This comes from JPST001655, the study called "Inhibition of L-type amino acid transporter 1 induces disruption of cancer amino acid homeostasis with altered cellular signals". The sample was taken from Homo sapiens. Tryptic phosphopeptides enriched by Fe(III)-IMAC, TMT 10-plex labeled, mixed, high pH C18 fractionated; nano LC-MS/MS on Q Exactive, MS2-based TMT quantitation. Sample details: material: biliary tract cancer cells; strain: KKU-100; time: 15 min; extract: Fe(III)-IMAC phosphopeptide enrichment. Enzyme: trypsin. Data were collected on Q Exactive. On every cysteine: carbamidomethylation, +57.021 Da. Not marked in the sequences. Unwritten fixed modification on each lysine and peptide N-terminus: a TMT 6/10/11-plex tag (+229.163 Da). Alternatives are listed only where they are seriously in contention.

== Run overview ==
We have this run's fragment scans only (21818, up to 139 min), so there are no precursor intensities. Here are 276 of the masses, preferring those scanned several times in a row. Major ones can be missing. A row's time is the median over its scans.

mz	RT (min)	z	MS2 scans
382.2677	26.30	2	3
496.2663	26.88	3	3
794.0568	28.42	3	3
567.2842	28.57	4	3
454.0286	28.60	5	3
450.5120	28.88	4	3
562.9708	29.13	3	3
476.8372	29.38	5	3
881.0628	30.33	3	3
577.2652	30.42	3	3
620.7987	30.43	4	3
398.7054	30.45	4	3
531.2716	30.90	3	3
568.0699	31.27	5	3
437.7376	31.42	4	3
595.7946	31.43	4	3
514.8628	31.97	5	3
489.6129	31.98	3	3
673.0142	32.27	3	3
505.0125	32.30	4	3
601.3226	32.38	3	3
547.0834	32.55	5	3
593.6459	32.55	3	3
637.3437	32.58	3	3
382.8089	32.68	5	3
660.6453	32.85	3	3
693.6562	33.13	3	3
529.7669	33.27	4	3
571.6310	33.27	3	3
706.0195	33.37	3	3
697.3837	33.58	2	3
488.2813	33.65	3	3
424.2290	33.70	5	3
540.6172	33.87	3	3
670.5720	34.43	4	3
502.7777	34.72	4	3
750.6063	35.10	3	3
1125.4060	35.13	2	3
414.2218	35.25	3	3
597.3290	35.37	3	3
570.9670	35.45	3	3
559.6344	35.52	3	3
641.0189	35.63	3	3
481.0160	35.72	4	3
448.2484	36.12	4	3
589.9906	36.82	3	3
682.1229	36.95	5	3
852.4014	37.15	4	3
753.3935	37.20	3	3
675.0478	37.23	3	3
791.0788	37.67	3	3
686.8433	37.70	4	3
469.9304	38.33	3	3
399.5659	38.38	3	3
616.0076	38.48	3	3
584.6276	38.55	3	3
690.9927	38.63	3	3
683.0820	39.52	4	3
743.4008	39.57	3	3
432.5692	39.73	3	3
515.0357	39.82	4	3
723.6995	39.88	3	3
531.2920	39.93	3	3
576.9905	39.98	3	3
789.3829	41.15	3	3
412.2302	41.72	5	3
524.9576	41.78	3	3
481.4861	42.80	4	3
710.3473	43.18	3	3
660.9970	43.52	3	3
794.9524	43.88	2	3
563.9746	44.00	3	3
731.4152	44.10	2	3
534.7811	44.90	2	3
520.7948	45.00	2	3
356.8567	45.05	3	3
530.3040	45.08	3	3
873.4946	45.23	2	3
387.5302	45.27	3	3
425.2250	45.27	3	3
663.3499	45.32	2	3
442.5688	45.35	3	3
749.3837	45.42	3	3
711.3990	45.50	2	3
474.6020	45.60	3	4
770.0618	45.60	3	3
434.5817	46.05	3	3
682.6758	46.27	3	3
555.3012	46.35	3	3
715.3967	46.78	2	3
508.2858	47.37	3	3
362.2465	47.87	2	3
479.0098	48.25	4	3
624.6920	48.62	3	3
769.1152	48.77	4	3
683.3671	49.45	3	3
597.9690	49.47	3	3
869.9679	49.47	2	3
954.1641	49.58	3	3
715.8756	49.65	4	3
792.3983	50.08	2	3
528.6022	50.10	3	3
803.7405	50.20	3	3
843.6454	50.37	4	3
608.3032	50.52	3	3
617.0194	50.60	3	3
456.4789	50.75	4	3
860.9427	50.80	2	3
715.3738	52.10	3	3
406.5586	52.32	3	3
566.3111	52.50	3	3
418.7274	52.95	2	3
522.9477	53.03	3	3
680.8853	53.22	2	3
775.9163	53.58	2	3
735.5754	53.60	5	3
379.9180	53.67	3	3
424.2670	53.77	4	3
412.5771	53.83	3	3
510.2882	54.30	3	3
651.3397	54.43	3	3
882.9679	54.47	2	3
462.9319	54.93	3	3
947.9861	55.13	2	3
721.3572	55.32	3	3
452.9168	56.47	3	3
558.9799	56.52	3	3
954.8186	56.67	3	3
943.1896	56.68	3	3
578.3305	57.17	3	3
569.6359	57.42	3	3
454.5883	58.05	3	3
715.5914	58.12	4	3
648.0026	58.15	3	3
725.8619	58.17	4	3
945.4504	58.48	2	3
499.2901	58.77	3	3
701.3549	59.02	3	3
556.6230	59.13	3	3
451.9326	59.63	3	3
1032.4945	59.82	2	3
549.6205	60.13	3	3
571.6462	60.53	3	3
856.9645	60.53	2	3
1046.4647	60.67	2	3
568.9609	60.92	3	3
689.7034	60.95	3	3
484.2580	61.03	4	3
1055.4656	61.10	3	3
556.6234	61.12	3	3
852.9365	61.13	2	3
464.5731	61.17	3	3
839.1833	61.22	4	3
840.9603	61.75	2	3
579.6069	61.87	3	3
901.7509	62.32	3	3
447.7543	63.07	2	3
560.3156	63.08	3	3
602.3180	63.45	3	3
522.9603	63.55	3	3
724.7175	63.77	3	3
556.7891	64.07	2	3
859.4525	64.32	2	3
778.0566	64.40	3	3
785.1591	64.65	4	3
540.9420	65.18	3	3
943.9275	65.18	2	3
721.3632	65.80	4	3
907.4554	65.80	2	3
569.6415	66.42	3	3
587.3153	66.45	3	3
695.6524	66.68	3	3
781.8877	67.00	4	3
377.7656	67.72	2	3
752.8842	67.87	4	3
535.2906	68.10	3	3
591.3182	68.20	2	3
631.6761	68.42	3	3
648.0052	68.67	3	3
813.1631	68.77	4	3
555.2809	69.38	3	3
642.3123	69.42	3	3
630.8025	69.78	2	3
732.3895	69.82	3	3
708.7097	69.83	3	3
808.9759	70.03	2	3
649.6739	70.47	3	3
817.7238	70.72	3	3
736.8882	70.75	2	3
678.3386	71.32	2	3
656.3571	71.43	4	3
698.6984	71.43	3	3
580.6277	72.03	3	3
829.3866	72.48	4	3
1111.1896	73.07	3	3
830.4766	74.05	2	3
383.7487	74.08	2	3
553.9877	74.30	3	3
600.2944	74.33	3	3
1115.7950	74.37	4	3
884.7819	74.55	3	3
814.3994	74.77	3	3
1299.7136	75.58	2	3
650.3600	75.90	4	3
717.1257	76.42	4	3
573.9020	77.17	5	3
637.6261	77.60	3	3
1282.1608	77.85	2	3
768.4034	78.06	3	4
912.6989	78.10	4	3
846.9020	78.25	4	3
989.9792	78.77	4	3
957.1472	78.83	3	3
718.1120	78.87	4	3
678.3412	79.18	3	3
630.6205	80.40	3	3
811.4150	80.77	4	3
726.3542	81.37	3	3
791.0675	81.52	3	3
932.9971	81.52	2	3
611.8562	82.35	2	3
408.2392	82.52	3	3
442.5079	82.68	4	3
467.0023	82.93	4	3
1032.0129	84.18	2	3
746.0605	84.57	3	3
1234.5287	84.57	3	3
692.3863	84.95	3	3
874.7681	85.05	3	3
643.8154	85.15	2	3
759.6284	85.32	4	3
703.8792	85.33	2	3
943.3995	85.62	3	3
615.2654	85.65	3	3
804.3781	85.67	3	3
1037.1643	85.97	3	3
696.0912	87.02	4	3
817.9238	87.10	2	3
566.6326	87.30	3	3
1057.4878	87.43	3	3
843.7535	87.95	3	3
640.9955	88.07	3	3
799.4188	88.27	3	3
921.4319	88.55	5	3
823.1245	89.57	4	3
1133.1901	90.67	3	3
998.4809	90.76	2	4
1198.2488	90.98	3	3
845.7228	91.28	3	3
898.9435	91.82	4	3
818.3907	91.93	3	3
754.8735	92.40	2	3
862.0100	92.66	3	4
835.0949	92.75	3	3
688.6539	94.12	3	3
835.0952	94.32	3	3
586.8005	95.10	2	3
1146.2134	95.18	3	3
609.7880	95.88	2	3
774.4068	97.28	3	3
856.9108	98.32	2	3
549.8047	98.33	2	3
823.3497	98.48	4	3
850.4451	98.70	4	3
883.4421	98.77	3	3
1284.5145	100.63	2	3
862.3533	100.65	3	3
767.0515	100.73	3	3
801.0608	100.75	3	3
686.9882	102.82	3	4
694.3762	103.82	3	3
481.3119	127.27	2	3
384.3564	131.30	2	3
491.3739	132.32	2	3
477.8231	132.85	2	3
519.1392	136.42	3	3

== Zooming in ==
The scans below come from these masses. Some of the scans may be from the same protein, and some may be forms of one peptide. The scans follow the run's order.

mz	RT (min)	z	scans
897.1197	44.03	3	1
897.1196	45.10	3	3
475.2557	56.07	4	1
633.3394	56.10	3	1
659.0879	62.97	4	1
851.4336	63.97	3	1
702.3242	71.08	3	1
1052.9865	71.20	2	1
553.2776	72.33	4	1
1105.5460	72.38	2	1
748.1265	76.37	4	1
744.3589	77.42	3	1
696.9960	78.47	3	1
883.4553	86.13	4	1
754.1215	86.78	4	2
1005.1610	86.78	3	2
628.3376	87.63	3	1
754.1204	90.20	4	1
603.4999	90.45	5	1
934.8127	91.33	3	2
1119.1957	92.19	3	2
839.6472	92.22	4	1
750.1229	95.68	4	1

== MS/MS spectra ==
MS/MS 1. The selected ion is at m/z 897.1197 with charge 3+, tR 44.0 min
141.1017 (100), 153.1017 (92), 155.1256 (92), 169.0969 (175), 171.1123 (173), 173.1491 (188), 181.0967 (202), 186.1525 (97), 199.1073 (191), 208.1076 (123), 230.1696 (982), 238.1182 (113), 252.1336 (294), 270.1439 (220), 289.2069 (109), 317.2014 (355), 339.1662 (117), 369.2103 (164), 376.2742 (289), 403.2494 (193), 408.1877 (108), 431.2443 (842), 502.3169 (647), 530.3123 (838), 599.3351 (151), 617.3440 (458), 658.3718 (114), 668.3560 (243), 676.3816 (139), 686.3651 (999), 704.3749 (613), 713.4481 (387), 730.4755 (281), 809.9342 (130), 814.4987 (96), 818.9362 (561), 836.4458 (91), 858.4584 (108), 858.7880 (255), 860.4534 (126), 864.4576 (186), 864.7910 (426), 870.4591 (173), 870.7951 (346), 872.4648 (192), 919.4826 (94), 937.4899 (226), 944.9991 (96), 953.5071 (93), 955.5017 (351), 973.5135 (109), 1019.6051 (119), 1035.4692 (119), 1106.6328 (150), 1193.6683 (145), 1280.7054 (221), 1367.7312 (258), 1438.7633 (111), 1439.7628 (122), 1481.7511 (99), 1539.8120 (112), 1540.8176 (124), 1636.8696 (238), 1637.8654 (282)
Ranked matches:
1. SNVSSPAT[Phospho]PTASSSSSTTPTRK: 0.95
From: TP53-binding protein 1 (TP53BP1, Q12888)
Peak assignments: [(141.1017, "internal PA-28"), (169.0969, "internal PA"), (171.1123, "internal PT-28"), (181.0967, "internal PT-18"), (199.1073, "internal PT"), (230.1696, "tag ion"), (252.1336, "internal PTA-18"), (270.1439, "internal PTA"), (289.2069, "a1"), (317.2014, "b1"), (376.2742, "y1"), (403.2494, "a2"), (431.2443, "b2"), (502.3169, "a3"), (530.3123, "b3"), (599.3351, "b4-18"), (617.3440, "b4"), (676.3816, "a5"), (686.3651, "b5-18"), (704.3749, "b5"), (713.4481, "y4-17"), (730.4755, "y4"), (809.9342, "y14-18(2+)"), (814.4987, "y5-17"), (818.9362, "y14(2+)"), (860.4534, "y15-98(2+)"), (864.4576, "prec-98(3+)"), (864.7910, "prec-98(3+) M+1"), (872.4648, "b7"), (955.5017, "b8-98"), (1019.6051, "y7"), (1035.4692, "b8-18"), (1106.6328, "y8"), (1193.6683, "y9"), (1280.7054, "y10"), (1367.7312, "y11"), (1438.7633, "y12"), (1439.7628, "y12 M+1"), (1539.8120, "y13"), (1540.8176, "y13 M+1"), (1636.8696, "y14"), (1637.8654, "y14 M+1")]

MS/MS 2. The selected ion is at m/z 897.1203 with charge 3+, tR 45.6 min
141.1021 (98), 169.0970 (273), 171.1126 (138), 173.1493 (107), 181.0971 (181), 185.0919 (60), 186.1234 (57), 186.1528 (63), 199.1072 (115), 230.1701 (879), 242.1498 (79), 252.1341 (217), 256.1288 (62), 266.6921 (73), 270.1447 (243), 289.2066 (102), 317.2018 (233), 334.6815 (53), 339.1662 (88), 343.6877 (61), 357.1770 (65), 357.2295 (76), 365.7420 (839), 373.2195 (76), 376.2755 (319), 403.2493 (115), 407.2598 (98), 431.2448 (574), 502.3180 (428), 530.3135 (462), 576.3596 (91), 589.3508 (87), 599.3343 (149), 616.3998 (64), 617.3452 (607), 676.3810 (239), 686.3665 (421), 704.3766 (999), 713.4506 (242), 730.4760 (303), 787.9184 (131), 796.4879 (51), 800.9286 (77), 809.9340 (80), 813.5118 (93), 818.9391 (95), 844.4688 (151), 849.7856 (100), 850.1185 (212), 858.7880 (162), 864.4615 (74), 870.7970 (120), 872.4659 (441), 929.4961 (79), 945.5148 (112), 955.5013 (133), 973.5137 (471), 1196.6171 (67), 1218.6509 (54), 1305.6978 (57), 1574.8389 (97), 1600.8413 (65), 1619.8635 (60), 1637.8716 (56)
The same precursor as scan 1, but 2 min later. A modification may sit on another residue here, which would move the fragments between the two sites. The peaks in common include that scan's b1, b2, b3, b4, b5, b7, y1 and y4.
Ranked matches:
1. SNVSSPATPTASSSSSTT[Phospho]PTRK: 0.90
From: TP53-binding protein 1 (TP53BP1, Q12888)
Peak assignments: [(141.1021, "internal PA-28"), (169.0970, "internal PA"), (171.1126, "internal TP-28"), (181.0971, "internal TP-18"), (185.0919, "internal SP"), (199.1072, "internal TP"), (230.1701, "tag ion"), (252.1341, "internal PAT-18"), (256.1288, "internal SPA"), (266.6921, "y2(2+)"), (270.1447, "internal PAT"), (289.2066, "a1"), (317.2018, "b1"), (357.1770, "internal SPAT"), (357.2295, "y4-17(2+)"), (365.7420, "y4(2+)"), (376.2755, "y1"), (403.2493, "a2"), (407.2598, "y5-98(2+)"), (431.2448, "b2"), (502.3180, "a3"), (530.3135, "b3"), (589.3508, "a4"), (599.3343, "b4-18"), (616.3998, "y3-17"), (617.3452, "b4"), (676.3810, "a5"), (686.3665, "b5-18"), (704.3766, "b5"), (713.4506, "y4-17"), (730.4760, "y4"), (809.9340, "y14-98(2+)"), (813.5118, "y5-98"), (844.4688, "a7"), (864.4615, "prec-98(3+)"), (872.4659, "b7"), (945.5148, "a8"), (955.5013, "b8-18"), (973.5137, "b8")]

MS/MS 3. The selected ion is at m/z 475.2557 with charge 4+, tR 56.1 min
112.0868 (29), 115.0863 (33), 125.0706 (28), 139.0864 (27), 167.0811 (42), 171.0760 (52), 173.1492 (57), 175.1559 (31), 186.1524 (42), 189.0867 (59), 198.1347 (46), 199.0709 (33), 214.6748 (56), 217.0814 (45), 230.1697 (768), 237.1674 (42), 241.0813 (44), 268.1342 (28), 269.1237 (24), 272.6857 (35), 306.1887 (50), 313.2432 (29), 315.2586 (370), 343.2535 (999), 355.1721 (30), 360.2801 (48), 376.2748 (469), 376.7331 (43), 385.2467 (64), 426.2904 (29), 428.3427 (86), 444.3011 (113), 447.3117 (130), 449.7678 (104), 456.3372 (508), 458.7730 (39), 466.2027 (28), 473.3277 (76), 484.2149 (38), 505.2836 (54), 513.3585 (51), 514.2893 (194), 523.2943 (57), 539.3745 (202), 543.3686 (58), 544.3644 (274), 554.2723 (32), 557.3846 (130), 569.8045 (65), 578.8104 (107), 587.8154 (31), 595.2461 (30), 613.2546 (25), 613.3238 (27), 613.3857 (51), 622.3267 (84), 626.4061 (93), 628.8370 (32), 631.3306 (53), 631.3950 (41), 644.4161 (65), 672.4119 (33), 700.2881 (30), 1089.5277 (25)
Ranked matches:
1. LITSEEERS[Phospho]PAK: 0.98
From: TP53-binding protein 1 (TP53BP1, Q12888)
Peak assignments: [(112.0868, "imm R-17"), (171.0760, "internal TS-18"), (189.0867, "internal TS"), (199.0709, "internal SE-18"), (217.0814, "internal SE"), (230.1697, "tag ion"), (272.6857, "y3(2+)"), (315.2586, "a1"), (343.2535, "b1"), (376.2748, "y1"), (385.2467, "y5-98(2+)"), (428.3427, "a2"), (447.3117, "y2"), (449.7678, "y6-98(2+)"), (456.3372, "b2"), (514.2893, "y7-98(2+)"), (539.3745, "b3-18"), (544.3644, "y3"), (554.2723, "y7-18(2+)"), (557.3846, "b3"), (578.8104, "y8-98(2+)"), (613.3857, "y4-98"), (622.3267, "y9-98(2+)"), (626.4061, "b4-18"), (628.8370, "b9-98(2+)"), (644.4161, "b4")]

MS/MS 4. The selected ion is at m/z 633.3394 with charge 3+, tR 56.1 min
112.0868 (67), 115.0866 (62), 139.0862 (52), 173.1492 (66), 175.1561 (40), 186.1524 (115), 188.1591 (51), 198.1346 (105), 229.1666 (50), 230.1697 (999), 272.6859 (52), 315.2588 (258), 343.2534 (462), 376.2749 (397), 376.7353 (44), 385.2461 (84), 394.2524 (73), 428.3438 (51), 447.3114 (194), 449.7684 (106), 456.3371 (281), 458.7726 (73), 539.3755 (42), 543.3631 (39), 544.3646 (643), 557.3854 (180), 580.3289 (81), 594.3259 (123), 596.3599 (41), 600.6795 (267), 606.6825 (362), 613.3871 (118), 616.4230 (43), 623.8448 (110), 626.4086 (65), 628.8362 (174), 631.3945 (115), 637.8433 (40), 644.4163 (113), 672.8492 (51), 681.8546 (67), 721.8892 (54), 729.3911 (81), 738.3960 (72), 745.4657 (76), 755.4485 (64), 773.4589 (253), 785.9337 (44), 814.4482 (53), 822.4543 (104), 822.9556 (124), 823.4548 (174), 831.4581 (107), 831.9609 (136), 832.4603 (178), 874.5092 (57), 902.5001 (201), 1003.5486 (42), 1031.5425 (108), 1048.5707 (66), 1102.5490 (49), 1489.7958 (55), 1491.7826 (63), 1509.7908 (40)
The same neutral mass as scan 3, at another charge and at about the same time. Recurring here: that scan's b1, b2, b3, b4, y1, y2, y3 and y3(2+).
Ranked matches:
1. LITSEEERS[Phospho]PAK: 0.99
From: TP53-binding protein 1 (TP53BP1, Q12888)
Peak assignments: [(112.0868, "imm R-17"), (230.1697, "tag ion"), (272.6859, "y3(2+)"), (315.2588, "a1"), (343.2534, "b1"), (376.2749, "y1"), (385.2461, "y5-98(2+)"), (428.3438, "a2"), (447.3114, "y2"), (449.7684, "y6-98(2+)"), (456.3371, "b2"), (539.3755, "b3-18"), (544.3646, "y3"), (557.3854, "b3"), (594.3259, "b8(2+)"), (600.6795, "prec-98(3+)"), (613.3871, "y4-98"), (616.4230, "a4"), (626.4086, "b4-18"), (628.8362, "b9-98(2+)"), (644.4163, "b4"), (672.8492, "y10-98(2+)"), (729.3911, "y11-98(2+)"), (745.4657, "a5"), (755.4485, "b5-18"), (773.4589, "b5"), (874.5092, "a6"), (902.5001, "b6"), (1003.5486, "a7"), (1031.5425, "b7")]

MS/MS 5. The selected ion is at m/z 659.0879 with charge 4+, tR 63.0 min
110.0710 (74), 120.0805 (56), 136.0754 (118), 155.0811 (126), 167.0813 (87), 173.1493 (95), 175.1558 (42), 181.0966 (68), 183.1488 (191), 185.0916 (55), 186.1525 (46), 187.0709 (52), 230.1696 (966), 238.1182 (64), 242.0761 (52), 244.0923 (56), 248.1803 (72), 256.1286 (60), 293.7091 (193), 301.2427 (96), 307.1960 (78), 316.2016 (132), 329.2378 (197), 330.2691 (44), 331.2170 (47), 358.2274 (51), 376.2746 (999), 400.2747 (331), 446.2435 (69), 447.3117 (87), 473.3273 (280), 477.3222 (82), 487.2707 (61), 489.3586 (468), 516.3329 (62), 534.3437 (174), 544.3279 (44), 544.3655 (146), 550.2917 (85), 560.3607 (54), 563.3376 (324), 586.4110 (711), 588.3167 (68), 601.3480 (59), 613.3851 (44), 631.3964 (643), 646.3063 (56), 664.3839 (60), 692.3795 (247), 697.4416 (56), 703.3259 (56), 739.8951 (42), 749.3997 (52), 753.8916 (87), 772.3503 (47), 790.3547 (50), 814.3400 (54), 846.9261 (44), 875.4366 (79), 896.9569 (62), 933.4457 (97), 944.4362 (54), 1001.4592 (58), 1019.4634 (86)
Ranked matches:
1. VAYEGS[Phospho]DSEKGEGAEPLK: 0.65
2. VAYEGSDS[Phospho]EKGEGAEPLK: 0.35
From: Endonuclease III-like protein 1 (NTHL1, P78549)
Peak assignments (first sequence): [(136.0754, "imm Y"), (187.0709, "internal EG"), (230.1696, "tag ion"), (244.0923, "internal GEG"), (293.7091, "y3(2+)"), (301.2427, "a1"), (329.2378, "b1"), (358.2274, "y4(2+)"), (376.2746, "y1"), (400.2747, "b2"), (489.3586, "y2"), (544.3279, "internal EKG"), (563.3376, "b3"), (586.4110, "y3"), (601.3480, "internal KGEG"), (664.3839, "a4"), (692.3795, "b4"), (697.4416, "y4-18"), (749.3997, "b5"), (753.8916, "b10-98(2+)"), (846.9261, "b12-98(2+)"), (875.4366, "b13-98(2+)"), (933.4457, "b7-98")]

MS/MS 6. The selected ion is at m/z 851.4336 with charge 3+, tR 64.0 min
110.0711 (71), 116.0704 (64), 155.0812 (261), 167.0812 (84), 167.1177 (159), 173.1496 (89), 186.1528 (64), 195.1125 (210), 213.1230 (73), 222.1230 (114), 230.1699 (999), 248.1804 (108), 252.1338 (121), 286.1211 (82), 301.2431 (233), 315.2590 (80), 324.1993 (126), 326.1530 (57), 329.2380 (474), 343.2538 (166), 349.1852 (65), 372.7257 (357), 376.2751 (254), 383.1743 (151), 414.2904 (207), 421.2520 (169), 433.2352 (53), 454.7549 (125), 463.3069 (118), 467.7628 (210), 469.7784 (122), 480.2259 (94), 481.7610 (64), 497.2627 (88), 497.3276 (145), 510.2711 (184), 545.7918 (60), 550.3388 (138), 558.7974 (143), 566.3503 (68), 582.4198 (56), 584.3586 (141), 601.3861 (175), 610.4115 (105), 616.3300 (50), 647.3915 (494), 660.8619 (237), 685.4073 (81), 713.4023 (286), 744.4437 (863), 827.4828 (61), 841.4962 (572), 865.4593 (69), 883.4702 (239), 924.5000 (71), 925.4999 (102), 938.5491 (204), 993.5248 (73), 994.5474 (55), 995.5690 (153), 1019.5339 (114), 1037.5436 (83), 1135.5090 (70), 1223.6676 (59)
Ranked matches:
1. VPASETS[Phospho]PGPPPMGPPPPSSK: 0.70
2. VPASET[Phospho]SPGPPPMGPPPPSSK: 0.30
From: Steroid receptor RNA activator 1 (SRA1, Q9HD15)
Peak assignments (first sequence): [(155.0812, "internal PG"), (167.1177, "internal PP-28"), (195.1125, "internal PP"), (230.1699, "tag ion"), (252.1338, "internal PGP"), (286.1211, "internal PMG"), (301.2431, "a1"), (324.1993, "y4(2+)"), (326.1530, "internal PPM"), (329.2380, "b1"), (349.1852, "internal PGPP"), (372.7257, "y5(2+)"), (376.2751, "y1"), (383.1743, "internal PPMG"), (421.2520, "y6(2+)"), (463.3069, "y2"), (469.7784, "y7(2+)"), (480.2259, "internal PPPMG"), (497.3276, "b3"), (550.3388, "y3"), (566.3503, "b4-18"), (584.3586, "b4"), (647.3915, "y4"), (660.8619, "y11(2+)"), (685.4073, "a5"), (713.4023, "b5"), (744.4437, "y5"), (841.4962, "y6"), (883.4702, "b7-98"), (938.5491, "y7"), (995.5690, "y8"), (1037.5436, "b9-98"), (1223.6676, "y10")]

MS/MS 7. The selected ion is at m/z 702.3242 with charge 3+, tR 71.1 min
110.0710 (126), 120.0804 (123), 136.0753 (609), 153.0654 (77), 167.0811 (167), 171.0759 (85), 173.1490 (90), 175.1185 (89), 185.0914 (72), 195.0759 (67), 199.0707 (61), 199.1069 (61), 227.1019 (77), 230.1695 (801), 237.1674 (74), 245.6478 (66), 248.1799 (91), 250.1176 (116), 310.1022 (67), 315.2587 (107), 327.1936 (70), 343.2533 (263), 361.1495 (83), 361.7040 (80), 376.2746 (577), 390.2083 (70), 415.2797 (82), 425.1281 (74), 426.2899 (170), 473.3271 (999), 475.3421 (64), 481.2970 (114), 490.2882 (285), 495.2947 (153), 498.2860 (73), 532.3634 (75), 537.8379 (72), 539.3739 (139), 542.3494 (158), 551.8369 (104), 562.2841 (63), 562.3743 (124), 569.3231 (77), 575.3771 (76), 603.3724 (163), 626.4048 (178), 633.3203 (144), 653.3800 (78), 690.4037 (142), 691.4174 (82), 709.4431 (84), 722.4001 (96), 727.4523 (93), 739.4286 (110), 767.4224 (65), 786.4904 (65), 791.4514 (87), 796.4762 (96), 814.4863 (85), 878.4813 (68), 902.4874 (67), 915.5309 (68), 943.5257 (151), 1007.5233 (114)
Ranked matches:
1. LM[Oxidation]LSTSEYS[Phospho]QS[Phospho]PK: 0.60
2. LM[Oxidation]LSTSEY[Phospho]SQS[Phospho]PK: 0.35
From: TP53-binding protein 1 (TP53BP1, Q12888)
Peak assignments (first sequence): [(136.0753, "imm Y"), (230.1695, "tag ion"), (237.1674, "y2(2+)"), (315.2587, "a1"), (343.2533, "b1"), (376.2746, "y1"), (426.2899, "b2-64"), (473.3271, "y2"), (490.2882, "b2"), (539.3739, "b3-64"), (542.3494, "y3-98"), (575.3771, "a3"), (603.3724, "b3"), (626.4048, "b4-64"), (690.4037, "b4"), (727.4523, "b5-64"), (791.4514, "b5"), (814.4863, "b6-64"), (878.4813, "b6"), (943.5257, "b7-64"), (1007.5233, "b7")]

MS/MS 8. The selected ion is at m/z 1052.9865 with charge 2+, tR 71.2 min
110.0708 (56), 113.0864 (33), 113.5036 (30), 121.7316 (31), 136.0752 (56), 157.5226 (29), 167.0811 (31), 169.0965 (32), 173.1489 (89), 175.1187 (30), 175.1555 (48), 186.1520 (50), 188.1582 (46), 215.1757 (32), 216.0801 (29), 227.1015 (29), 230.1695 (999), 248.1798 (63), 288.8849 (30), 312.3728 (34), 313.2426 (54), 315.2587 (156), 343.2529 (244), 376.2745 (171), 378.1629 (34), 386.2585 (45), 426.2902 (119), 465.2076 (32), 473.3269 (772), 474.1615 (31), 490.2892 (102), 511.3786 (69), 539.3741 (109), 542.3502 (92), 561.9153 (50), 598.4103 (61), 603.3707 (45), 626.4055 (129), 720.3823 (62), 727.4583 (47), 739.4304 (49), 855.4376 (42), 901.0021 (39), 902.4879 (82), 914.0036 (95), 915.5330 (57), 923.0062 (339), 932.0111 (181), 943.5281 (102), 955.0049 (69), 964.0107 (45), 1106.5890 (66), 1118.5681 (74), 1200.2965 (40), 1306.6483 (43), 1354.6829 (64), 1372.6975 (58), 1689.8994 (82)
Ranked matches:
1. LM[Oxidation]LS[Phospho]TSEYSQS[Phospho]PK: 0.35
2. LM[Oxidation]LST[Phospho]SEYSQS[Phospho]PK: 0.20
3. LM[Oxidation]LSTS[Phospho]EYSQS[Phospho]PK: 0.15
4. LM[Oxidation]LSTSEYS[Phospho]QS[Phospho]PK: 0.15
From: TP53-binding protein 1 (TP53BP1, Q12888)
Peak assignments (first sequence): [(136.0752, "imm Y"), (230.1695, "tag ion"), (315.2587, "a1"), (343.2529, "b1"), (376.2745, "y1"), (426.2902, "b2-64"), (473.3269, "y2"), (490.2892, "b2"), (539.3741, "b3-64"), (542.3502, "y3-98"), (603.3707, "b3")]

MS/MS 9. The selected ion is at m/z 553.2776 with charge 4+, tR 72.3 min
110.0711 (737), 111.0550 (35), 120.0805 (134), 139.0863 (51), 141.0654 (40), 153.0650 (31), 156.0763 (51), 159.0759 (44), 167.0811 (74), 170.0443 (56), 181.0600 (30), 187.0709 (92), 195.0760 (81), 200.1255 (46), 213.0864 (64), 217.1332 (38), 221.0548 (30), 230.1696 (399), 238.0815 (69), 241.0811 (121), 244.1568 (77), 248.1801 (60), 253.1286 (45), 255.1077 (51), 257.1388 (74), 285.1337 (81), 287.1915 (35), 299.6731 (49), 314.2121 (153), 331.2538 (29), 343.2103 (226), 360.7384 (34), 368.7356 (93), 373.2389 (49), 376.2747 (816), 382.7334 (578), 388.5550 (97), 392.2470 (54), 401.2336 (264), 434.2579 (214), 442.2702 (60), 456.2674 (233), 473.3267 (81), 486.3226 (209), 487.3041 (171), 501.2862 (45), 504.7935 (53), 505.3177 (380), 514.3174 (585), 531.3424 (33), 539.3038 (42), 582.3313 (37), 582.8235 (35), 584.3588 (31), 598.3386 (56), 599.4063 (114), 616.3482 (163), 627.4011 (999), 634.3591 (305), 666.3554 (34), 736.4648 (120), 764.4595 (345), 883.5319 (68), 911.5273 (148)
Ranked matches:
1. GNLLHFPS[Phospho]SQGEEEK: 0.80
2. GNLLHFPSS[Phospho]QGEEEK: 0.15
From: TP53-binding protein 1 (TP53BP1, Q12888)
Peak assignments (first sequence): [(110.0711, "imm H"), (120.0805, "imm F"), (159.0759, "internal GE-28"), (187.0709, "internal GE"), (230.1696, "tag ion"), (244.1568, "y2-18(2+)"), (257.1388, "internal HF-28"), (285.1337, "internal HF"), (287.1915, "b1"), (373.2389, "a2"), (376.2747, "y1"), (382.7334, "b5(2+)"), (401.2336, "b2"), (456.2674, "b6(2+)"), (486.3226, "a3"), (487.3041, "y2-18"), (504.7935, "b7(2+)"), (505.3177, "y2"), (514.3174, "b3"), (539.3038, "b8-98(2+)"), (582.8235, "b9-98(2+)"), (599.4063, "a4"), (616.3482, "y3-18"), (627.4011, "b4"), (634.3591, "y3"), (736.4648, "a5"), (764.4595, "b5"), (883.5319, "a6"), (911.5273, "b6")]

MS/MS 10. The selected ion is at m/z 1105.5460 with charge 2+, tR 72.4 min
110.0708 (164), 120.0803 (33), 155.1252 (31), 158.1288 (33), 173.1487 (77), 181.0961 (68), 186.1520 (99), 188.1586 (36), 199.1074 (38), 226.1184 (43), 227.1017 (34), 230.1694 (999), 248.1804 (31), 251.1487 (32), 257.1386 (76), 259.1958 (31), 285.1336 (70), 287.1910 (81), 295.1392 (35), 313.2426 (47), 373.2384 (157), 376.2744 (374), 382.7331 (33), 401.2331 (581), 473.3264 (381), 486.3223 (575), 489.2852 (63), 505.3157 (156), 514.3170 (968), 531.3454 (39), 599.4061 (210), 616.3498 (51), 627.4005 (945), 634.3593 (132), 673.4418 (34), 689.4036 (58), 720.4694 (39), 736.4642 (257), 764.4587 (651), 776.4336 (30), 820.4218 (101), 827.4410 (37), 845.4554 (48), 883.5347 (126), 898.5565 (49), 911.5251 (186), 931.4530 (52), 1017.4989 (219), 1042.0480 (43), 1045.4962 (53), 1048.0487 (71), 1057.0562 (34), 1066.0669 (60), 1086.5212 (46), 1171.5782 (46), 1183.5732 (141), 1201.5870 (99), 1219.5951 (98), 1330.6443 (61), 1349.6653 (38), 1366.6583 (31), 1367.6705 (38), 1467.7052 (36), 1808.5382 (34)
Ranked matches:
1. GNLLHFPSS[Phospho]QGEEEK: 0.75
2. GNLLHFPS[Phospho]SQGEEEK: 0.20
From: TP53-binding protein 1 (TP53BP1, Q12888)
Peak assignments (first sequence): [(110.0708, "imm H"), (120.0803, "imm F"), (230.1694, "tag ion"), (251.1487, "internal LH"), (257.1386, "internal HF-28"), (259.1958, "a1"), (285.1336, "internal HF"), (287.1910, "b1"), (373.2384, "a2"), (376.2744, "y1"), (401.2331, "b2"), (486.3223, "a3"), (505.3157, "y2"), (514.3170, "b3"), (599.4061, "a4"), (616.3498, "y3-18"), (627.4005, "b4"), (634.3593, "y3"), (736.4642, "a5"), (764.4587, "b5"), (820.4218, "y5"), (883.5347, "a6"), (911.5251, "b6"), (931.4530, "y6-17"), (1017.4989, "y7-98"), (1201.5870, "y9-98")]

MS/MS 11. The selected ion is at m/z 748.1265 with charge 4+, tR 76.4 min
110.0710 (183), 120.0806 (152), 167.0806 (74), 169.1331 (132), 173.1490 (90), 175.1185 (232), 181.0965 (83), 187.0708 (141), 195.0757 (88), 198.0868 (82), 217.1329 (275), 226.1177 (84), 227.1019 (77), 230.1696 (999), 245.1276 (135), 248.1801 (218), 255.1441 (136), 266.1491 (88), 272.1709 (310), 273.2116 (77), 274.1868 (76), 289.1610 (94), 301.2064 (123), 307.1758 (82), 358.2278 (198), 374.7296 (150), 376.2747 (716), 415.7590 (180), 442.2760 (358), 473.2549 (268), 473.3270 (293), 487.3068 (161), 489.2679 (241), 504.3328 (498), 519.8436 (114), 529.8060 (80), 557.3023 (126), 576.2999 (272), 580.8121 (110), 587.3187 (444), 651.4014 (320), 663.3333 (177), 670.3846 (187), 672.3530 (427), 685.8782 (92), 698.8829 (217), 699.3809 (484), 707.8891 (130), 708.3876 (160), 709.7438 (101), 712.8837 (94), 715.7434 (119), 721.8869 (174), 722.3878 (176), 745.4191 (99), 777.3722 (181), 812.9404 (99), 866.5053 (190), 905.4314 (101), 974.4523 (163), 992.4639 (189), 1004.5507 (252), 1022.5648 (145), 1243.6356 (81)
Ranked matches:
1. QDKPMDTS[Phospho]VLSEEGGEPFQK: 0.60
2. QDKPMDT[Phospho]SVLSEEGGEPFQK: 0.40
From: TP53-binding protein 1 (TP53BP1, Q12888)
Peak assignments (first sequence): [(120.0806, "imm F"), (230.1696, "tag ion"), (358.2278, "b1"), (374.7296, "y4(2+)"), (376.2747, "y1"), (415.7590, "b3(2+)"), (473.2549, "b2"), (487.3068, "y2-17"), (504.3328, "y2"), (529.8060, "b5(2+)"), (587.3187, "b6(2+)"), (651.4014, "y3"), (672.3530, "b8-98(2+)"), (721.8869, "b9-98(2+)"), (722.3878, "b9-98(2+) M+1")]

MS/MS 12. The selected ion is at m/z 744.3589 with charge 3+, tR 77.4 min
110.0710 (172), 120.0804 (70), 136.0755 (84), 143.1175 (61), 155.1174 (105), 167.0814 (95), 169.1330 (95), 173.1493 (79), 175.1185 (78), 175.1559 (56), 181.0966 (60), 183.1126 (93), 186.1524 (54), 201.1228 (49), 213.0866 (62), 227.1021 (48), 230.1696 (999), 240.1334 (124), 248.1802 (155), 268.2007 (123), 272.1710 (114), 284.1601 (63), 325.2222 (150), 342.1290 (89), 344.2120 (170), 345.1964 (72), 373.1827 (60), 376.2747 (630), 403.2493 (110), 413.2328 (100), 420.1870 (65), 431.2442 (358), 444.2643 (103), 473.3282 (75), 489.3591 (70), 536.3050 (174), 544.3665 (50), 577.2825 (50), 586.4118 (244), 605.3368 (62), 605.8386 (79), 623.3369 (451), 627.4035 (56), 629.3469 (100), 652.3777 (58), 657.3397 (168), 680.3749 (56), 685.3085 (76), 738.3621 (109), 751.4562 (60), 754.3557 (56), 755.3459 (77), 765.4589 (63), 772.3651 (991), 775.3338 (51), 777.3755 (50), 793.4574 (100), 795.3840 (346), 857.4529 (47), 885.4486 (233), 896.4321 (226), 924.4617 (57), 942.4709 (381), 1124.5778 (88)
Ranked matches:
1. NSPEDLGLS[Phospho]LTGDSCK: 0.98
From: TP53-binding protein 1 (TP53BP1, Q12888)
Peak assignments: [(227.1021, "internal PE"), (230.1696, "tag ion"), (342.1290, "internal PED"), (344.2120, "b1"), (376.2747, "y1"), (403.2493, "a2"), (413.2328, "b2-18"), (431.2442, "b2"), (536.3050, "y2"), (623.3369, "y3"), (629.3469, "a4"), (657.3397, "b4"), (738.3621, "y4"), (754.3557, "b5-18"), (755.3459, "b5-17"), (772.3651, "b5"), (777.3755, "y5-18"), (795.3840, "y5"), (857.4529, "a6"), (885.4486, "b6"), (896.4321, "y6"), (924.4617, "b7-18"), (942.4709, "b7"), (1124.5778, "b9-98")]

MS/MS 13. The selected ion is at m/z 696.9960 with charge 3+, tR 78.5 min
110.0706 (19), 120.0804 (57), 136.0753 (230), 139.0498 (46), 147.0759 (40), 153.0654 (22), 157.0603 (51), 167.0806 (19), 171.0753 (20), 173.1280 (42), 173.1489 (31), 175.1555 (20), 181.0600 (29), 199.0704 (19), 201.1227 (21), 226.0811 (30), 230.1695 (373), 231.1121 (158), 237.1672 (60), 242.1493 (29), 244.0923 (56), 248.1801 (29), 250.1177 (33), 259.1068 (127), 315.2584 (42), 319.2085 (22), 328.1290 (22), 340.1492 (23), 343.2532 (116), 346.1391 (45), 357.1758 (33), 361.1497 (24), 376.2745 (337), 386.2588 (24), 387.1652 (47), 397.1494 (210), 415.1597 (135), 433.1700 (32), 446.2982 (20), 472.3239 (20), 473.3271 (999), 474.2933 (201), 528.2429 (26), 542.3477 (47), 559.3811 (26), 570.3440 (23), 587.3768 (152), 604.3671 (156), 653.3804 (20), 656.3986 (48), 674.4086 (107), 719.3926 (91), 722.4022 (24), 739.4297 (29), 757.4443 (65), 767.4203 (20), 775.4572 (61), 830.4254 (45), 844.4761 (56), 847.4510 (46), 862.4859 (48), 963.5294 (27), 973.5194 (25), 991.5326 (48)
Ranked matches:
1. LMLSTSEYS[Phospho]QS[Phospho]PK: 0.80
2. LMLSTSEY[Phospho]SQS[Phospho]PK: 0.20
From: TP53-binding protein 1 (TP53BP1, Q12888)
Peak assignments (first sequence): [(136.0753, "imm Y"), (173.1280, "internal LS-28"), (201.1227, "internal LS"), (230.1695, "tag ion"), (237.1672, "y2(2+)"), (315.2584, "a1"), (343.2532, "b1"), (376.2745, "y1"), (446.2982, "a2"), (473.3271, "y2"), (474.2933, "b2"), (542.3477, "y3-98"), (559.3811, "a3"), (587.3768, "b3"), (656.3986, "b4-18"), (674.4086, "b4"), (757.4443, "b5-18"), (775.4572, "b5"), (844.4761, "b6-18"), (862.4859, "b6"), (963.5294, "a7"), (973.5194, "b7-18"), (991.5326, "b7")]

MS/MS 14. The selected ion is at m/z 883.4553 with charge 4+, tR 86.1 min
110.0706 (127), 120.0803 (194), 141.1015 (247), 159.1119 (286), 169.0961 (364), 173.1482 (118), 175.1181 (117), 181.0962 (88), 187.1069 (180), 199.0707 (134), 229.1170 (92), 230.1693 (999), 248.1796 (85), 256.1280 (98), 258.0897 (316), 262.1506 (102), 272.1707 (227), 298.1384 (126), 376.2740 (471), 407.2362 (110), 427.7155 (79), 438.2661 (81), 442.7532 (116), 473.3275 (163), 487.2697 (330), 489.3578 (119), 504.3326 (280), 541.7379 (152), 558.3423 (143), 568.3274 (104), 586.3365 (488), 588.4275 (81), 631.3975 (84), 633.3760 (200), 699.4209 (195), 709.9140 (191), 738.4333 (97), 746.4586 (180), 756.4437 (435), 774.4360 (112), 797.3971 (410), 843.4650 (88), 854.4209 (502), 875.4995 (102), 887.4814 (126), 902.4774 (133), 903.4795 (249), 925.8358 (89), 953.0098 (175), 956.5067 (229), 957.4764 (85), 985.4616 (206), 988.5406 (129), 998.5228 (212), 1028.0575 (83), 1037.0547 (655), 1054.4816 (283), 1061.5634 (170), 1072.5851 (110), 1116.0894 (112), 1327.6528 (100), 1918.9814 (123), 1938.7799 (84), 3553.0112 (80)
Ranked matches:
1. TSS[Phospho]VLGMSVESAPAVEEEKGEELEQK: 0.50
2. TS[Phospho]SVLGMSVESAPAVEEEKGEELEQK: 0.35
3. T[Phospho]SSVLGMSVESAPAVEEEKGEELEQK: 0.05
From: TP53-binding protein 1 (TP53BP1, Q12888)
Peak assignments (first sequence): [(141.1015, "internal AP-28"), (159.1119, "internal SV-28"), (169.0961, "internal AP"), (187.1069, "internal SV"), (229.1170, "internal VE"), (230.1693, "tag ion"), (256.1280, "internal SAP"), (376.2740, "y1"), (487.2697, "b3-98"), (504.3326, "y2"), (586.3365, "b4-98"), (633.3760, "y3"), (699.4209, "b5-98"), (709.9140, "y8(2+)"), (746.4586, "y4"), (756.4437, "b6-98"), (774.4360, "y9(2+)"), (797.3971, "b5"), (854.4209, "b6"), (875.4995, "y5"), (887.4814, "b7-98"), (903.4795, "y11(2+)"), (953.0098, "y12(2+)"), (985.4616, "b7"), (1028.0575, "y14-18(2+)"), (1037.0547, "y14(2+)"), (1054.4816, "b8-18"), (1061.5634, "y7"), (1116.0894, "y16(2+)")]

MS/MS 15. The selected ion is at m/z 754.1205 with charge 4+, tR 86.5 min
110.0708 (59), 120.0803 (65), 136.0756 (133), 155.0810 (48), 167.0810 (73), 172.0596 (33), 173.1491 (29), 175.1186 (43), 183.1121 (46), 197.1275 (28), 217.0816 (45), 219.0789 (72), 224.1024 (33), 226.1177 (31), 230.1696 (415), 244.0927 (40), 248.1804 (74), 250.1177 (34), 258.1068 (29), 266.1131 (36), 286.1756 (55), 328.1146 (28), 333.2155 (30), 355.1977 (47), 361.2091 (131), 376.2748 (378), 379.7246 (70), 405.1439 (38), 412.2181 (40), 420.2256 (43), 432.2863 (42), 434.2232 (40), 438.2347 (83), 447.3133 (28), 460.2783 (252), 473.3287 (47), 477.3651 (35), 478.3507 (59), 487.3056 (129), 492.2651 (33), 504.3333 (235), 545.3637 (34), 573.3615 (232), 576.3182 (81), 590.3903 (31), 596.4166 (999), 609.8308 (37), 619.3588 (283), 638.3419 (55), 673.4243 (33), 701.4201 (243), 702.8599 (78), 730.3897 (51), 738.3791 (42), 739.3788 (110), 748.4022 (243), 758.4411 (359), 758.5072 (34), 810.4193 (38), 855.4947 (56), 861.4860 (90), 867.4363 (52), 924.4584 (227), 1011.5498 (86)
Ranked matches:
1. MVIQGPSS[Phospho]PQGEAM[Oxidation]VTDVLEDQK: 0.70
2. MVIQGPSSPQGEAM[Oxidation]VT[Phospho]DVLEDQK: 0.15
3. MVIQGPS[Phospho]SPQGEAM[Oxidation]VTDVLEDQK: 0.15
From: TP53-binding protein 1 (TP53BP1, Q12888)
Peak assignments (first sequence): [(155.0810, "internal GP"), (217.0816, "internal TD"), (219.0789, "internal AM[Oxidation]"), (226.1177, "internal PQ"), (230.1696, "tag ion"), (244.0927, "internal DQ"), (258.1068, "internal GEA"), (333.2155, "a1"), (361.2091, "b1"), (376.2748, "y1"), (405.1439, "internal GEAM[Oxidation]"), (432.2863, "a2"), (460.2783, "b2"), (487.3056, "y2-17"), (504.3333, "y2"), (545.3637, "a3"), (573.3615, "b3"), (619.3588, "y3"), (673.4243, "a4"), (701.4201, "b4"), (702.8599, "y10-18(2+)"), (730.3897, "y4-18"), (738.3791, "y11-18(2+)"), (748.4022, "y4"), (758.4411, "b5"), (855.4947, "b6"), (861.4860, "y5"), (1011.5498, "b8-98")]

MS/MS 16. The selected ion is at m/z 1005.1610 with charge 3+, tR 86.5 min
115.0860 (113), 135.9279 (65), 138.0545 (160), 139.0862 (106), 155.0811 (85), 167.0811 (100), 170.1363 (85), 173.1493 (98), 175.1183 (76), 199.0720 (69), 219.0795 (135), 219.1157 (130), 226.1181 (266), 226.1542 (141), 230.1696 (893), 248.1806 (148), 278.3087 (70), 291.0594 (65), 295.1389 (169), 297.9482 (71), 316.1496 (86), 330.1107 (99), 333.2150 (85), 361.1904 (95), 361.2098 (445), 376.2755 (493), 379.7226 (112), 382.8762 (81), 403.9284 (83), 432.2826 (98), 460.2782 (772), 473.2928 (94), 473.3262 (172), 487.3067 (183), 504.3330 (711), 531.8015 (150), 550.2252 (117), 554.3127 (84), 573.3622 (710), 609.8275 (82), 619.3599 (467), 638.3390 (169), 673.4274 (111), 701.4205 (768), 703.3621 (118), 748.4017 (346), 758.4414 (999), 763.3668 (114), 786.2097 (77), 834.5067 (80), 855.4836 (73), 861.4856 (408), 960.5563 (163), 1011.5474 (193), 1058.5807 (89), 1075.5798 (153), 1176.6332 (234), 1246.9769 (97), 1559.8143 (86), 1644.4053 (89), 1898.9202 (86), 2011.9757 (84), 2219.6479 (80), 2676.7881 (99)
Ranked matches:
1. MVIQGPSS[Phospho]PQGEAM[Oxidation]VTDVLEDQK: 0.75
2. MVIQGPS[Phospho]SPQGEAM[Oxidation]VTDVLEDQK: 0.25
From: TP53-binding protein 1 (TP53BP1, Q12888)
Peak assignments (first sequence): [(155.0811, "internal GP"), (219.0795, "internal AM[Oxidation]"), (226.1181, "internal PQ"), (230.1696, "tag ion"), (316.1496, "internal VTD"), (333.2150, "a1"), (361.2098, "b1"), (376.2755, "y1"), (432.2826, "a2"), (460.2782, "b2"), (487.3067, "y2-17"), (504.3330, "y2"), (573.3622, "b3"), (619.3599, "y3"), (673.4274, "a4"), (701.4205, "b4"), (703.3621, "y10-17(2+)"), (748.4017, "y4"), (758.4414, "b5"), (861.4856, "y5"), (960.5563, "y6"), (1011.5474, "b8-98"), (1075.5798, "y7"), (1176.6332, "y8")]

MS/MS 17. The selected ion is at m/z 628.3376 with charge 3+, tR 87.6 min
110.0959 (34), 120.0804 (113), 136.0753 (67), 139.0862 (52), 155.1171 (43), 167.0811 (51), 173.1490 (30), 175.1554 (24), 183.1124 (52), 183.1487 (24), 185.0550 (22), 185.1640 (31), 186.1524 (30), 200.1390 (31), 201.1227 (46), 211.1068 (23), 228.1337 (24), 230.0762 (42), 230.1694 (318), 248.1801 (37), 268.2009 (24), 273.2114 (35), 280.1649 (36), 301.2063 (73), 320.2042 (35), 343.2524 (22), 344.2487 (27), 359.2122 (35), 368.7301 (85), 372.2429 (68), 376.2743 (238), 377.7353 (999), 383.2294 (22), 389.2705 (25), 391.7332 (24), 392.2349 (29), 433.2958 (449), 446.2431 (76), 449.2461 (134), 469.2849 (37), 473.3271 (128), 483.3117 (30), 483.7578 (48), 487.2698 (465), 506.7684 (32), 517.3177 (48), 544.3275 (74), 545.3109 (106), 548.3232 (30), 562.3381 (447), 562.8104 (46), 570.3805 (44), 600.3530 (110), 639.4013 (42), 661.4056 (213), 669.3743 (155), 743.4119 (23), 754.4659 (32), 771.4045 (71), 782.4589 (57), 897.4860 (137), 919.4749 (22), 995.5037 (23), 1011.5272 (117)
Ranked matches:
1. AADIS[Phospho]LDNLVEGK: 0.99
From: TP53-binding protein 1 (TP53BP1, Q12888)
Peak assignments: [(200.1390, "internal NL-28"), (228.1337, "internal NL"), (230.0762, "internal DN"), (230.1694, "tag ion"), (273.2114, "a1"), (301.2063, "b1"), (344.2487, "a2"), (372.2429, "b2"), (376.2743, "y1"), (433.2958, "y2"), (487.2698, "b3"), (544.3275, "y3-18"), (545.3109, "y3-17"), (562.3381, "y3"), (600.3530, "b4"), (661.4056, "y4"), (669.3743, "b5-98"), (782.4589, "b6-98"), (897.4860, "b7-98"), (1011.5272, "b8-98")]

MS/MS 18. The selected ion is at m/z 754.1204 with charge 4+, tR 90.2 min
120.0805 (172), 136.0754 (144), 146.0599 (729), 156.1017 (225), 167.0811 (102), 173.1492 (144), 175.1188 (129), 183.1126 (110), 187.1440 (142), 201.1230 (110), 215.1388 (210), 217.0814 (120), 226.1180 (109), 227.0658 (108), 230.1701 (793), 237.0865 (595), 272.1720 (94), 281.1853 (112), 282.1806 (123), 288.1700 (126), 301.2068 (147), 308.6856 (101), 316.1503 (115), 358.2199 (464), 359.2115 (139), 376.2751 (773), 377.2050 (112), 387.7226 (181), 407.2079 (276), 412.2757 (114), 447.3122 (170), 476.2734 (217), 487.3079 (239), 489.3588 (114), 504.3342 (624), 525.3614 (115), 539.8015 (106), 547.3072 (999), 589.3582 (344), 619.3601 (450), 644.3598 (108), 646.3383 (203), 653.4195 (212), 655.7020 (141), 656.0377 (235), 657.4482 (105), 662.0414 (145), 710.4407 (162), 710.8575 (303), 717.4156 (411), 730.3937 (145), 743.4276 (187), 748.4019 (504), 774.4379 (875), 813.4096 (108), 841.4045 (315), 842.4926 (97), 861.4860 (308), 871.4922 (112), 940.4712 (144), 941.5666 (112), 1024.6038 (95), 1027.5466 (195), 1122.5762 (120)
Ranked matches:
1. M[Oxidation]VIQGPSS[Phospho]PQGEAMVTDVLEDQK: 0.75
2. M[Oxidation]VIQGPS[Phospho]SPQGEAMVTDVLEDQK: 0.20
From: TP53-binding protein 1 (TP53BP1, Q12888)
Peak assignments (first sequence): [(230.1701, "tag ion"), (316.1503, "internal VTD"), (376.2751, "y1"), (377.2050, "b1"), (412.2757, "b2-64"), (476.2734, "b2"), (487.3079, "y2-17"), (504.3342, "y2"), (525.3614, "b3-64"), (589.3582, "b3"), (619.3601, "y3"), (653.4195, "b4-64"), (710.4407, "b5-64"), (717.4156, "b4"), (730.3937, "y4-18"), (748.4019, "y4"), (774.4379, "b5"), (861.4860, "y5"), (871.4922, "b6"), (1027.5466, "b8-98")]

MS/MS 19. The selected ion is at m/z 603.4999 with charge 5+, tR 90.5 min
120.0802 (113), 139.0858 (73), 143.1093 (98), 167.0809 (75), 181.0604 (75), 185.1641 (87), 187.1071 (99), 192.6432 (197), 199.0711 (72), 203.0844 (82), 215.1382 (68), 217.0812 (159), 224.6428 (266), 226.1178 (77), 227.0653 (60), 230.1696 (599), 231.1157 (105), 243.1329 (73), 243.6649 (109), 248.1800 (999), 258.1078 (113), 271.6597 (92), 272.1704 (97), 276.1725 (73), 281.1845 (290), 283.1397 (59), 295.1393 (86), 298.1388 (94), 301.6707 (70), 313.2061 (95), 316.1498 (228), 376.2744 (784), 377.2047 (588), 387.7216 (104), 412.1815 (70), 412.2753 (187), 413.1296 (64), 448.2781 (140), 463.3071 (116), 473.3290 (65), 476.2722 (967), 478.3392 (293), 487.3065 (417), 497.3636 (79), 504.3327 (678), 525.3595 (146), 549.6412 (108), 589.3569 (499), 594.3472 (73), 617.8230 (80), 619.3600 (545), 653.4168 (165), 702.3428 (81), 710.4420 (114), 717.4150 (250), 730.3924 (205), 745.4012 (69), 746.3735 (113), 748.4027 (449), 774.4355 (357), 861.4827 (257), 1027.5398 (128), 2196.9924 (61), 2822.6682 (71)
Ranked matches:
1. M[Oxidation]VIQGPSS[Phospho]PQGEAMVTDVLEDQK: 0.70
2. M[Oxidation]VIQGPS[Phospho]SPQGEAMVTDVLEDQK: 0.25
From: TP53-binding protein 1 (TP53BP1, Q12888)
Peak assignments (first sequence): [(199.0711, "internal TD-18"), (203.0844, "internal AM"), (215.1382, "internal LE-28"), (217.0812, "internal TD"), (226.1178, "internal PQ"), (230.1696, "tag ion"), (231.1157, "internal MV"), (243.1329, "internal LE"), (258.1078, "internal GEA"), (283.1397, "internal QGP"), (298.1388, "internal VTD-18"), (301.6707, "y3-17(2+)"), (316.1498, "internal VTD"), (376.2744, "y1"), (377.2047, "b1"), (412.1815, "internal PQGE"), (412.2753, "b2-64"), (448.2781, "a2"), (476.2722, "b2"), (487.3065, "y2-17"), (504.3327, "y2"), (525.3595, "b3-64"), (589.3569, "b3"), (619.3600, "y3"), (653.4168, "b4-64"), (710.4420, "b5-64"), (717.4150, "b4"), (730.3924, "y4-18"), (748.4027, "y4"), (774.4355, "b5"), (861.4827, "y5"), (1027.5398, "b8-98")]

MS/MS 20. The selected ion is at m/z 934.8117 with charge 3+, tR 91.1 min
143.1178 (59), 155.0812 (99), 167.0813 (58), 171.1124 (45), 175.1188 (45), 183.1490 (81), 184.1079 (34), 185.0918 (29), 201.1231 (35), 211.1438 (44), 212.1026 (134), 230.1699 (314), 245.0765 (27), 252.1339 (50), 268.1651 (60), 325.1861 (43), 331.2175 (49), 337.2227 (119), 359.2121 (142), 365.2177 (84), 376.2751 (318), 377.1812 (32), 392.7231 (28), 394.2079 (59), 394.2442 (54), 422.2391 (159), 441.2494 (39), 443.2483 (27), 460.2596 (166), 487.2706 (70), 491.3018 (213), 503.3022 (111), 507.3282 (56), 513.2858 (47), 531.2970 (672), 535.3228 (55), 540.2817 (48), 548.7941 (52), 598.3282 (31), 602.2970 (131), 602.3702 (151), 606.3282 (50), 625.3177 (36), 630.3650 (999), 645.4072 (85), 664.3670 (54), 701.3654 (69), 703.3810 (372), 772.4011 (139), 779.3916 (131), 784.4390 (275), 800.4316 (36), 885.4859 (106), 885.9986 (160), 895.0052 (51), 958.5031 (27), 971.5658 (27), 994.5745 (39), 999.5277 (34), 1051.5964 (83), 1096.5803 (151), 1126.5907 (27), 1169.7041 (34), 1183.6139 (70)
Ranked matches:
1. ETAVPGPLGIEDISPNLS[Phospho]PDDK: 0.99
From: TP53-binding protein 1 (TP53BP1, Q12888)
Peak assignments: [(143.1178, "internal AV-28"), (155.0812, "internal PG"), (167.0813, "internal SP-18"), (171.1124, "internal AV"), (183.1490, "internal PL-28"), (184.1079, "internal PN-28"), (185.0918, "internal SP"), (201.1231, "internal IS"), (211.1438, "internal PL"), (212.1026, "internal PN"), (230.1699, "tag ion"), (245.0765, "internal ED"), (252.1339, "internal PGP"), (268.1651, "internal AVP"), (325.1861, "internal PNL"), (331.2175, "a1"), (359.2121, "b1"), (365.2177, "internal PGPL"), (376.2751, "y1"), (422.2391, "internal PGPLG"), (443.2483, "y6-98(2+)"), (460.2596, "b2"), (491.3018, "y2"), (503.3022, "a3"), (513.2858, "b3-18"), (531.2970, "b3"), (535.3228, "internal PGPLGI"), (548.7941, "y8-98(2+)"), (602.3702, "a4"), (606.3282, "y3"), (625.3177, "internal PLGIED"), (630.3650, "b4"), (703.3810, "y4"), (772.4011, "y5-98"), (784.4390, "b6"), (885.4859, "y6-98"), (994.5745, "b8"), (999.5277, "y7-98"), (1051.5964, "b9"), (1096.5803, "y8-98"), (1183.6139, "y9-98")]

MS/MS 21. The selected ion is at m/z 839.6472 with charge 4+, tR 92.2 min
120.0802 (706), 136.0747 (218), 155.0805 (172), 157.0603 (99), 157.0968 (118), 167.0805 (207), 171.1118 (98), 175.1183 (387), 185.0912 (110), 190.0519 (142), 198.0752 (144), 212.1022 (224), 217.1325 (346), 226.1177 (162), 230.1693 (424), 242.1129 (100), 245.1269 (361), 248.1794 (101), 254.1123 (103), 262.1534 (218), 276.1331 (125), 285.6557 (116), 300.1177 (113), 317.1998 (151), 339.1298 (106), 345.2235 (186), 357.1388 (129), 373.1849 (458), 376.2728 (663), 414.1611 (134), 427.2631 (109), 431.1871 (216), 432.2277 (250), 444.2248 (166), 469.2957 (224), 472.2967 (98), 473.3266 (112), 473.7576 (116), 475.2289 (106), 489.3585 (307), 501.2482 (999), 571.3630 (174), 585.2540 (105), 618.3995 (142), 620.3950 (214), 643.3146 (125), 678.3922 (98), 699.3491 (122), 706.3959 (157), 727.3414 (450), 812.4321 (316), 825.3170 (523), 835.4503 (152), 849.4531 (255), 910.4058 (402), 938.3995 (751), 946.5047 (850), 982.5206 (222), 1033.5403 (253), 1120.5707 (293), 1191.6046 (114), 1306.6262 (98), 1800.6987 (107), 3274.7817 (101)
Ranked matches:
1. SDS[Phospho]PEIPFQAAAGPSDGLDASSPGNSFVGLR: 0.90
From: TP53-binding protein 1 (TP53BP1, Q12888)
Peak assignments: [(120.0802, "imm F"), (155.0805, "internal GP"), (157.0968, "internal VG"), (167.0805, "internal PS-18"), (171.1118, "internal GL"), (175.1183, "y1"), (185.0912, "internal PS"), (217.1325, "internal PF-28"), (226.1177, "internal AGP"), (230.1693, "tag ion"), (242.1129, "internal GPS"), (245.1269, "internal PF"), (276.1331, "internal FQ"), (300.1177, "internal PSD"), (317.1998, "b1"), (345.2235, "y3"), (357.1388, "internal GPSD"), (373.1849, "internal PFQ"), (427.2631, "y4-17"), (432.2277, "b2"), (444.2248, "internal PFQA"), (473.7576, "y9(2+)"), (501.2482, "b3-98"), (678.3922, "y6"), (727.3414, "b5-98"), (825.3170, "b5"), (849.4531, "y8"), (910.4058, "a6"), (938.3995, "b6"), (946.5047, "y9"), (1033.5403, "y10"), (1120.5707, "y11"), (1191.6046, "y12"), (1306.6262, "y13")]

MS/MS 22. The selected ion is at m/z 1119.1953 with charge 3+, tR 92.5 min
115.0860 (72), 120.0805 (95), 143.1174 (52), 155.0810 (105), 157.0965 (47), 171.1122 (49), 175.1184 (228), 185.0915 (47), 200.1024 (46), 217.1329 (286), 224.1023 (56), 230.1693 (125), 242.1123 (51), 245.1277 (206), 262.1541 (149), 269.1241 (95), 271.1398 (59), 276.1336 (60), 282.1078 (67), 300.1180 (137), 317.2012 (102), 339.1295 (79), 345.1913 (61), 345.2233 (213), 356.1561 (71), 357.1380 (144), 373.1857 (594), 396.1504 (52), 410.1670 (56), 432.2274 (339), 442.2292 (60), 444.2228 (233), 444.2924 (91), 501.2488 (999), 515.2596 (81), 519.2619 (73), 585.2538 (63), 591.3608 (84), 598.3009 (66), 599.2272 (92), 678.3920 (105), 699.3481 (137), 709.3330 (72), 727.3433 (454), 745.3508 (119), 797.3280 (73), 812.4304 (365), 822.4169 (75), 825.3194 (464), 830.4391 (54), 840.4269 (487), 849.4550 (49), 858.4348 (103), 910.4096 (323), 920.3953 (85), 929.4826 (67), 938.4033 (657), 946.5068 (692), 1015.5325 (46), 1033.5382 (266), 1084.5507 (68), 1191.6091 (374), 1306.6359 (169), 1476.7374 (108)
The same neutral mass as scan 21, in a different charge state and at about the same time. The peaks in common include that scan's y1, y3, y6, y8, y9, y10, y12 and y13.
Ranked matches:
1. SDS[Phospho]PEIPFQAAAGPSDGLDASSPGNSFVGLR: 0.99
From: TP53-binding protein 1 (TP53BP1, Q12888)
Peak assignments: [(120.0805, "imm F"), (143.1174, "internal GL-28"), (155.0810, "internal GP"), (157.0965, "internal VG"), (171.1122, "internal GL"), (175.1184, "y1"), (185.0915, "internal PS"), (200.1024, "internal QA"), (217.1329, "internal PF-28"), (224.1023, "internal GPS-18"), (230.1693, "tag ion"), (242.1123, "internal GPS"), (245.1277, "internal PF"), (269.1241, "internal PGN"), (271.1398, "internal QAA"), (276.1336, "internal FQ"), (282.1078, "internal PSD-18"), (300.1180, "internal PSD"), (317.2012, "b1"), (345.2233, "y3"), (356.1561, "internal SPGN"), (357.1380, "internal GPSD"), (373.1857, "internal PFQ"), (432.2274, "b2"), (444.2228, "internal PFQA"), (444.2924, "y4"), (501.2488, "b3-98"), (515.2596, "internal PFQAA"), (585.2538, "internal PSDGLD"), (591.3608, "y5"), (598.3009, "b4-98"), (599.2272, "b3"), (678.3920, "y6"), (727.3433, "b5-98"), (797.3280, "a5"), (825.3194, "b5"), (840.4269, "b6-98"), (849.4550, "y8"), (910.4096, "a6"), (920.3953, "b6-18"), (929.4826, "y9-17"), (938.4033, "b6"), (946.5068, "y9"), (1015.5325, "y10-18"), (1033.5382, "y10"), (1084.5507, "b8-98"), (1191.6091, "y12"), (1306.6359, "y13"), (1476.7374, "y15")]

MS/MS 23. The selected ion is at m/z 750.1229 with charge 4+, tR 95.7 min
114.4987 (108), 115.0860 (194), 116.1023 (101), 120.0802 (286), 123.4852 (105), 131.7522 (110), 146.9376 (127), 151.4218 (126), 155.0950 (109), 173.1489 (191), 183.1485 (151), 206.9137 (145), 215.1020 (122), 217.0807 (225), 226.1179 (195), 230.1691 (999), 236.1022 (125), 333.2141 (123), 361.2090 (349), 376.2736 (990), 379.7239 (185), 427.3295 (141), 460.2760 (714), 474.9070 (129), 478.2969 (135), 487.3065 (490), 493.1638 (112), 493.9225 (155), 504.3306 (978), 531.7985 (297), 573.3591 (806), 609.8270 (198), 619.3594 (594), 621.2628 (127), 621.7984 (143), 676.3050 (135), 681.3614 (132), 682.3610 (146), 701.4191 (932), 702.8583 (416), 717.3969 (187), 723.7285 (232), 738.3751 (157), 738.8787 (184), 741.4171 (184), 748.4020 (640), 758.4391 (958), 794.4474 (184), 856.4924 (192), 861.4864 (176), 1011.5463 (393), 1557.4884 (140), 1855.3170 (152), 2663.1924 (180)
Ranked matches:
1. MVIQGPSS[Phospho]PQGEAMVTDVLEDQK: 0.70
2. MVIQGPS[Phospho]SPQGEAMVTDVLEDQK: 0.25
From: TP53-binding protein 1 (TP53BP1, Q12888)
Peak assignments (first sequence): [(215.1020, "internal DV"), (217.0807, "internal TD"), (226.1179, "internal PQ"), (230.1691, "tag ion"), (333.2141, "a1"), (361.2090, "b1"), (376.2736, "y1"), (460.2760, "b2"), (487.3065, "y2-17"), (504.3306, "y2"), (573.3591, "b3"), (619.3594, "y3"), (701.4191, "b4"), (741.4171, "b5-17"), (748.4020, "y4"), (758.4391, "b5"), (861.4864, "y5"), (1011.5463, "b8-98")]

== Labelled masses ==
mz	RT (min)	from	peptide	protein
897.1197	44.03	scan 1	SNVSSPAT[Phospho]PTASSSSSTTPTRK	TP53BP1
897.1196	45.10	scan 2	SNVSSPATPTASSSSSTT[Phospho]PTRK	TP53BP1
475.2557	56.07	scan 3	LITSEEERS[Phospho]PAK	TP53BP1
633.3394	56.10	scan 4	LITSEEERS[Phospho]PAK	TP53BP1
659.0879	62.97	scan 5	VAYEGS[Phospho]DSEKGEGAEPLK (site uncertain)	NTHL1
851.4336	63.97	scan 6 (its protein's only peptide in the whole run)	VPASETS[Phospho]PGPPPMGPPPPSSK (site uncertain)	SRA1 (rests on one peptide)
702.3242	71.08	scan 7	LM[Oxidation]LSTSEYS[Phospho]QS[Phospho]PK (site uncertain)	TP53BP1
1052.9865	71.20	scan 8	LM[Oxidation]LS[Phospho]TSEYSQS[Phospho]PK (site uncertain)	TP53BP1
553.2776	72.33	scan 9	GNLLHFPS[Phospho]SQGEEEK (site uncertain)	TP53BP1
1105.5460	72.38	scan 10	GNLLHFPSS[Phospho]QGEEEK (site uncertain)	TP53BP1
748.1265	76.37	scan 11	QDKPMDTS[Phospho]VLSEEGGEPFQK (site uncertain)	TP53BP1
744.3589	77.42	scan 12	NSPEDLGLS[Phospho]LTGDSCK	TP53BP1
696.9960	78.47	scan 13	LMLSTSEYS[Phospho]QS[Phospho]PK (site uncertain)	TP53BP1
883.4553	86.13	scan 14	TSS[Phospho]VLGMSVESAPAVEEEKGEELEQK (site uncertain)	TP53BP1
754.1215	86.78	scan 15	MVIQGPSS[Phospho]PQGEAM[Oxidation]VTDVLEDQK (site uncertain)	TP53BP1
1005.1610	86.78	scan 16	MVIQGPSS[Phospho]PQGEAM[Oxidation]VTDVLEDQK (site uncertain)	TP53BP1
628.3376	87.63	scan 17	AADIS[Phospho]LDNLVEGK	TP53BP1
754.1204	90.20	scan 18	M[Oxidation]VIQGPSS[Phospho]PQGEAMVTDVLEDQK (site uncertain)	TP53BP1
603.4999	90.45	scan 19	M[Oxidation]VIQGPSS[Phospho]PQGEAMVTDVLEDQK (site uncertain)	TP53BP1
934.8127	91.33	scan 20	ETAVPGPLGIEDISPNLS[Phospho]PDDK	TP53BP1
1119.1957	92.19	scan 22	SDS[Phospho]PEIPFQAAAGPSDGLDASSPGNSFVGLR	TP53BP1
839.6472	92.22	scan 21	SDS[Phospho]PEIPFQAAAGPSDGLDASSPGNSFVGLR	TP53BP1
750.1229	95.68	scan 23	MVIQGPSS[Phospho]PQGEAMVTDVLEDQK (site uncertain)	TP53BP1

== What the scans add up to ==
- Scans 1, 2, 3, 4, 7, 8, 9, 10, 11, 12, 13, 14, 15, 16, 17, 18, 19, 20, 21, 22 and 23: 11 peptides of TP53-binding protein 1 (TP53BP1, Q12888). These scans cover residues 117-142, 388-407, 499-527, 1060-1074, 1107-1129, 1413-1434, 1460-1490, 1614-1626, 1631-1652 and 1670-1681 of its 1972 residues.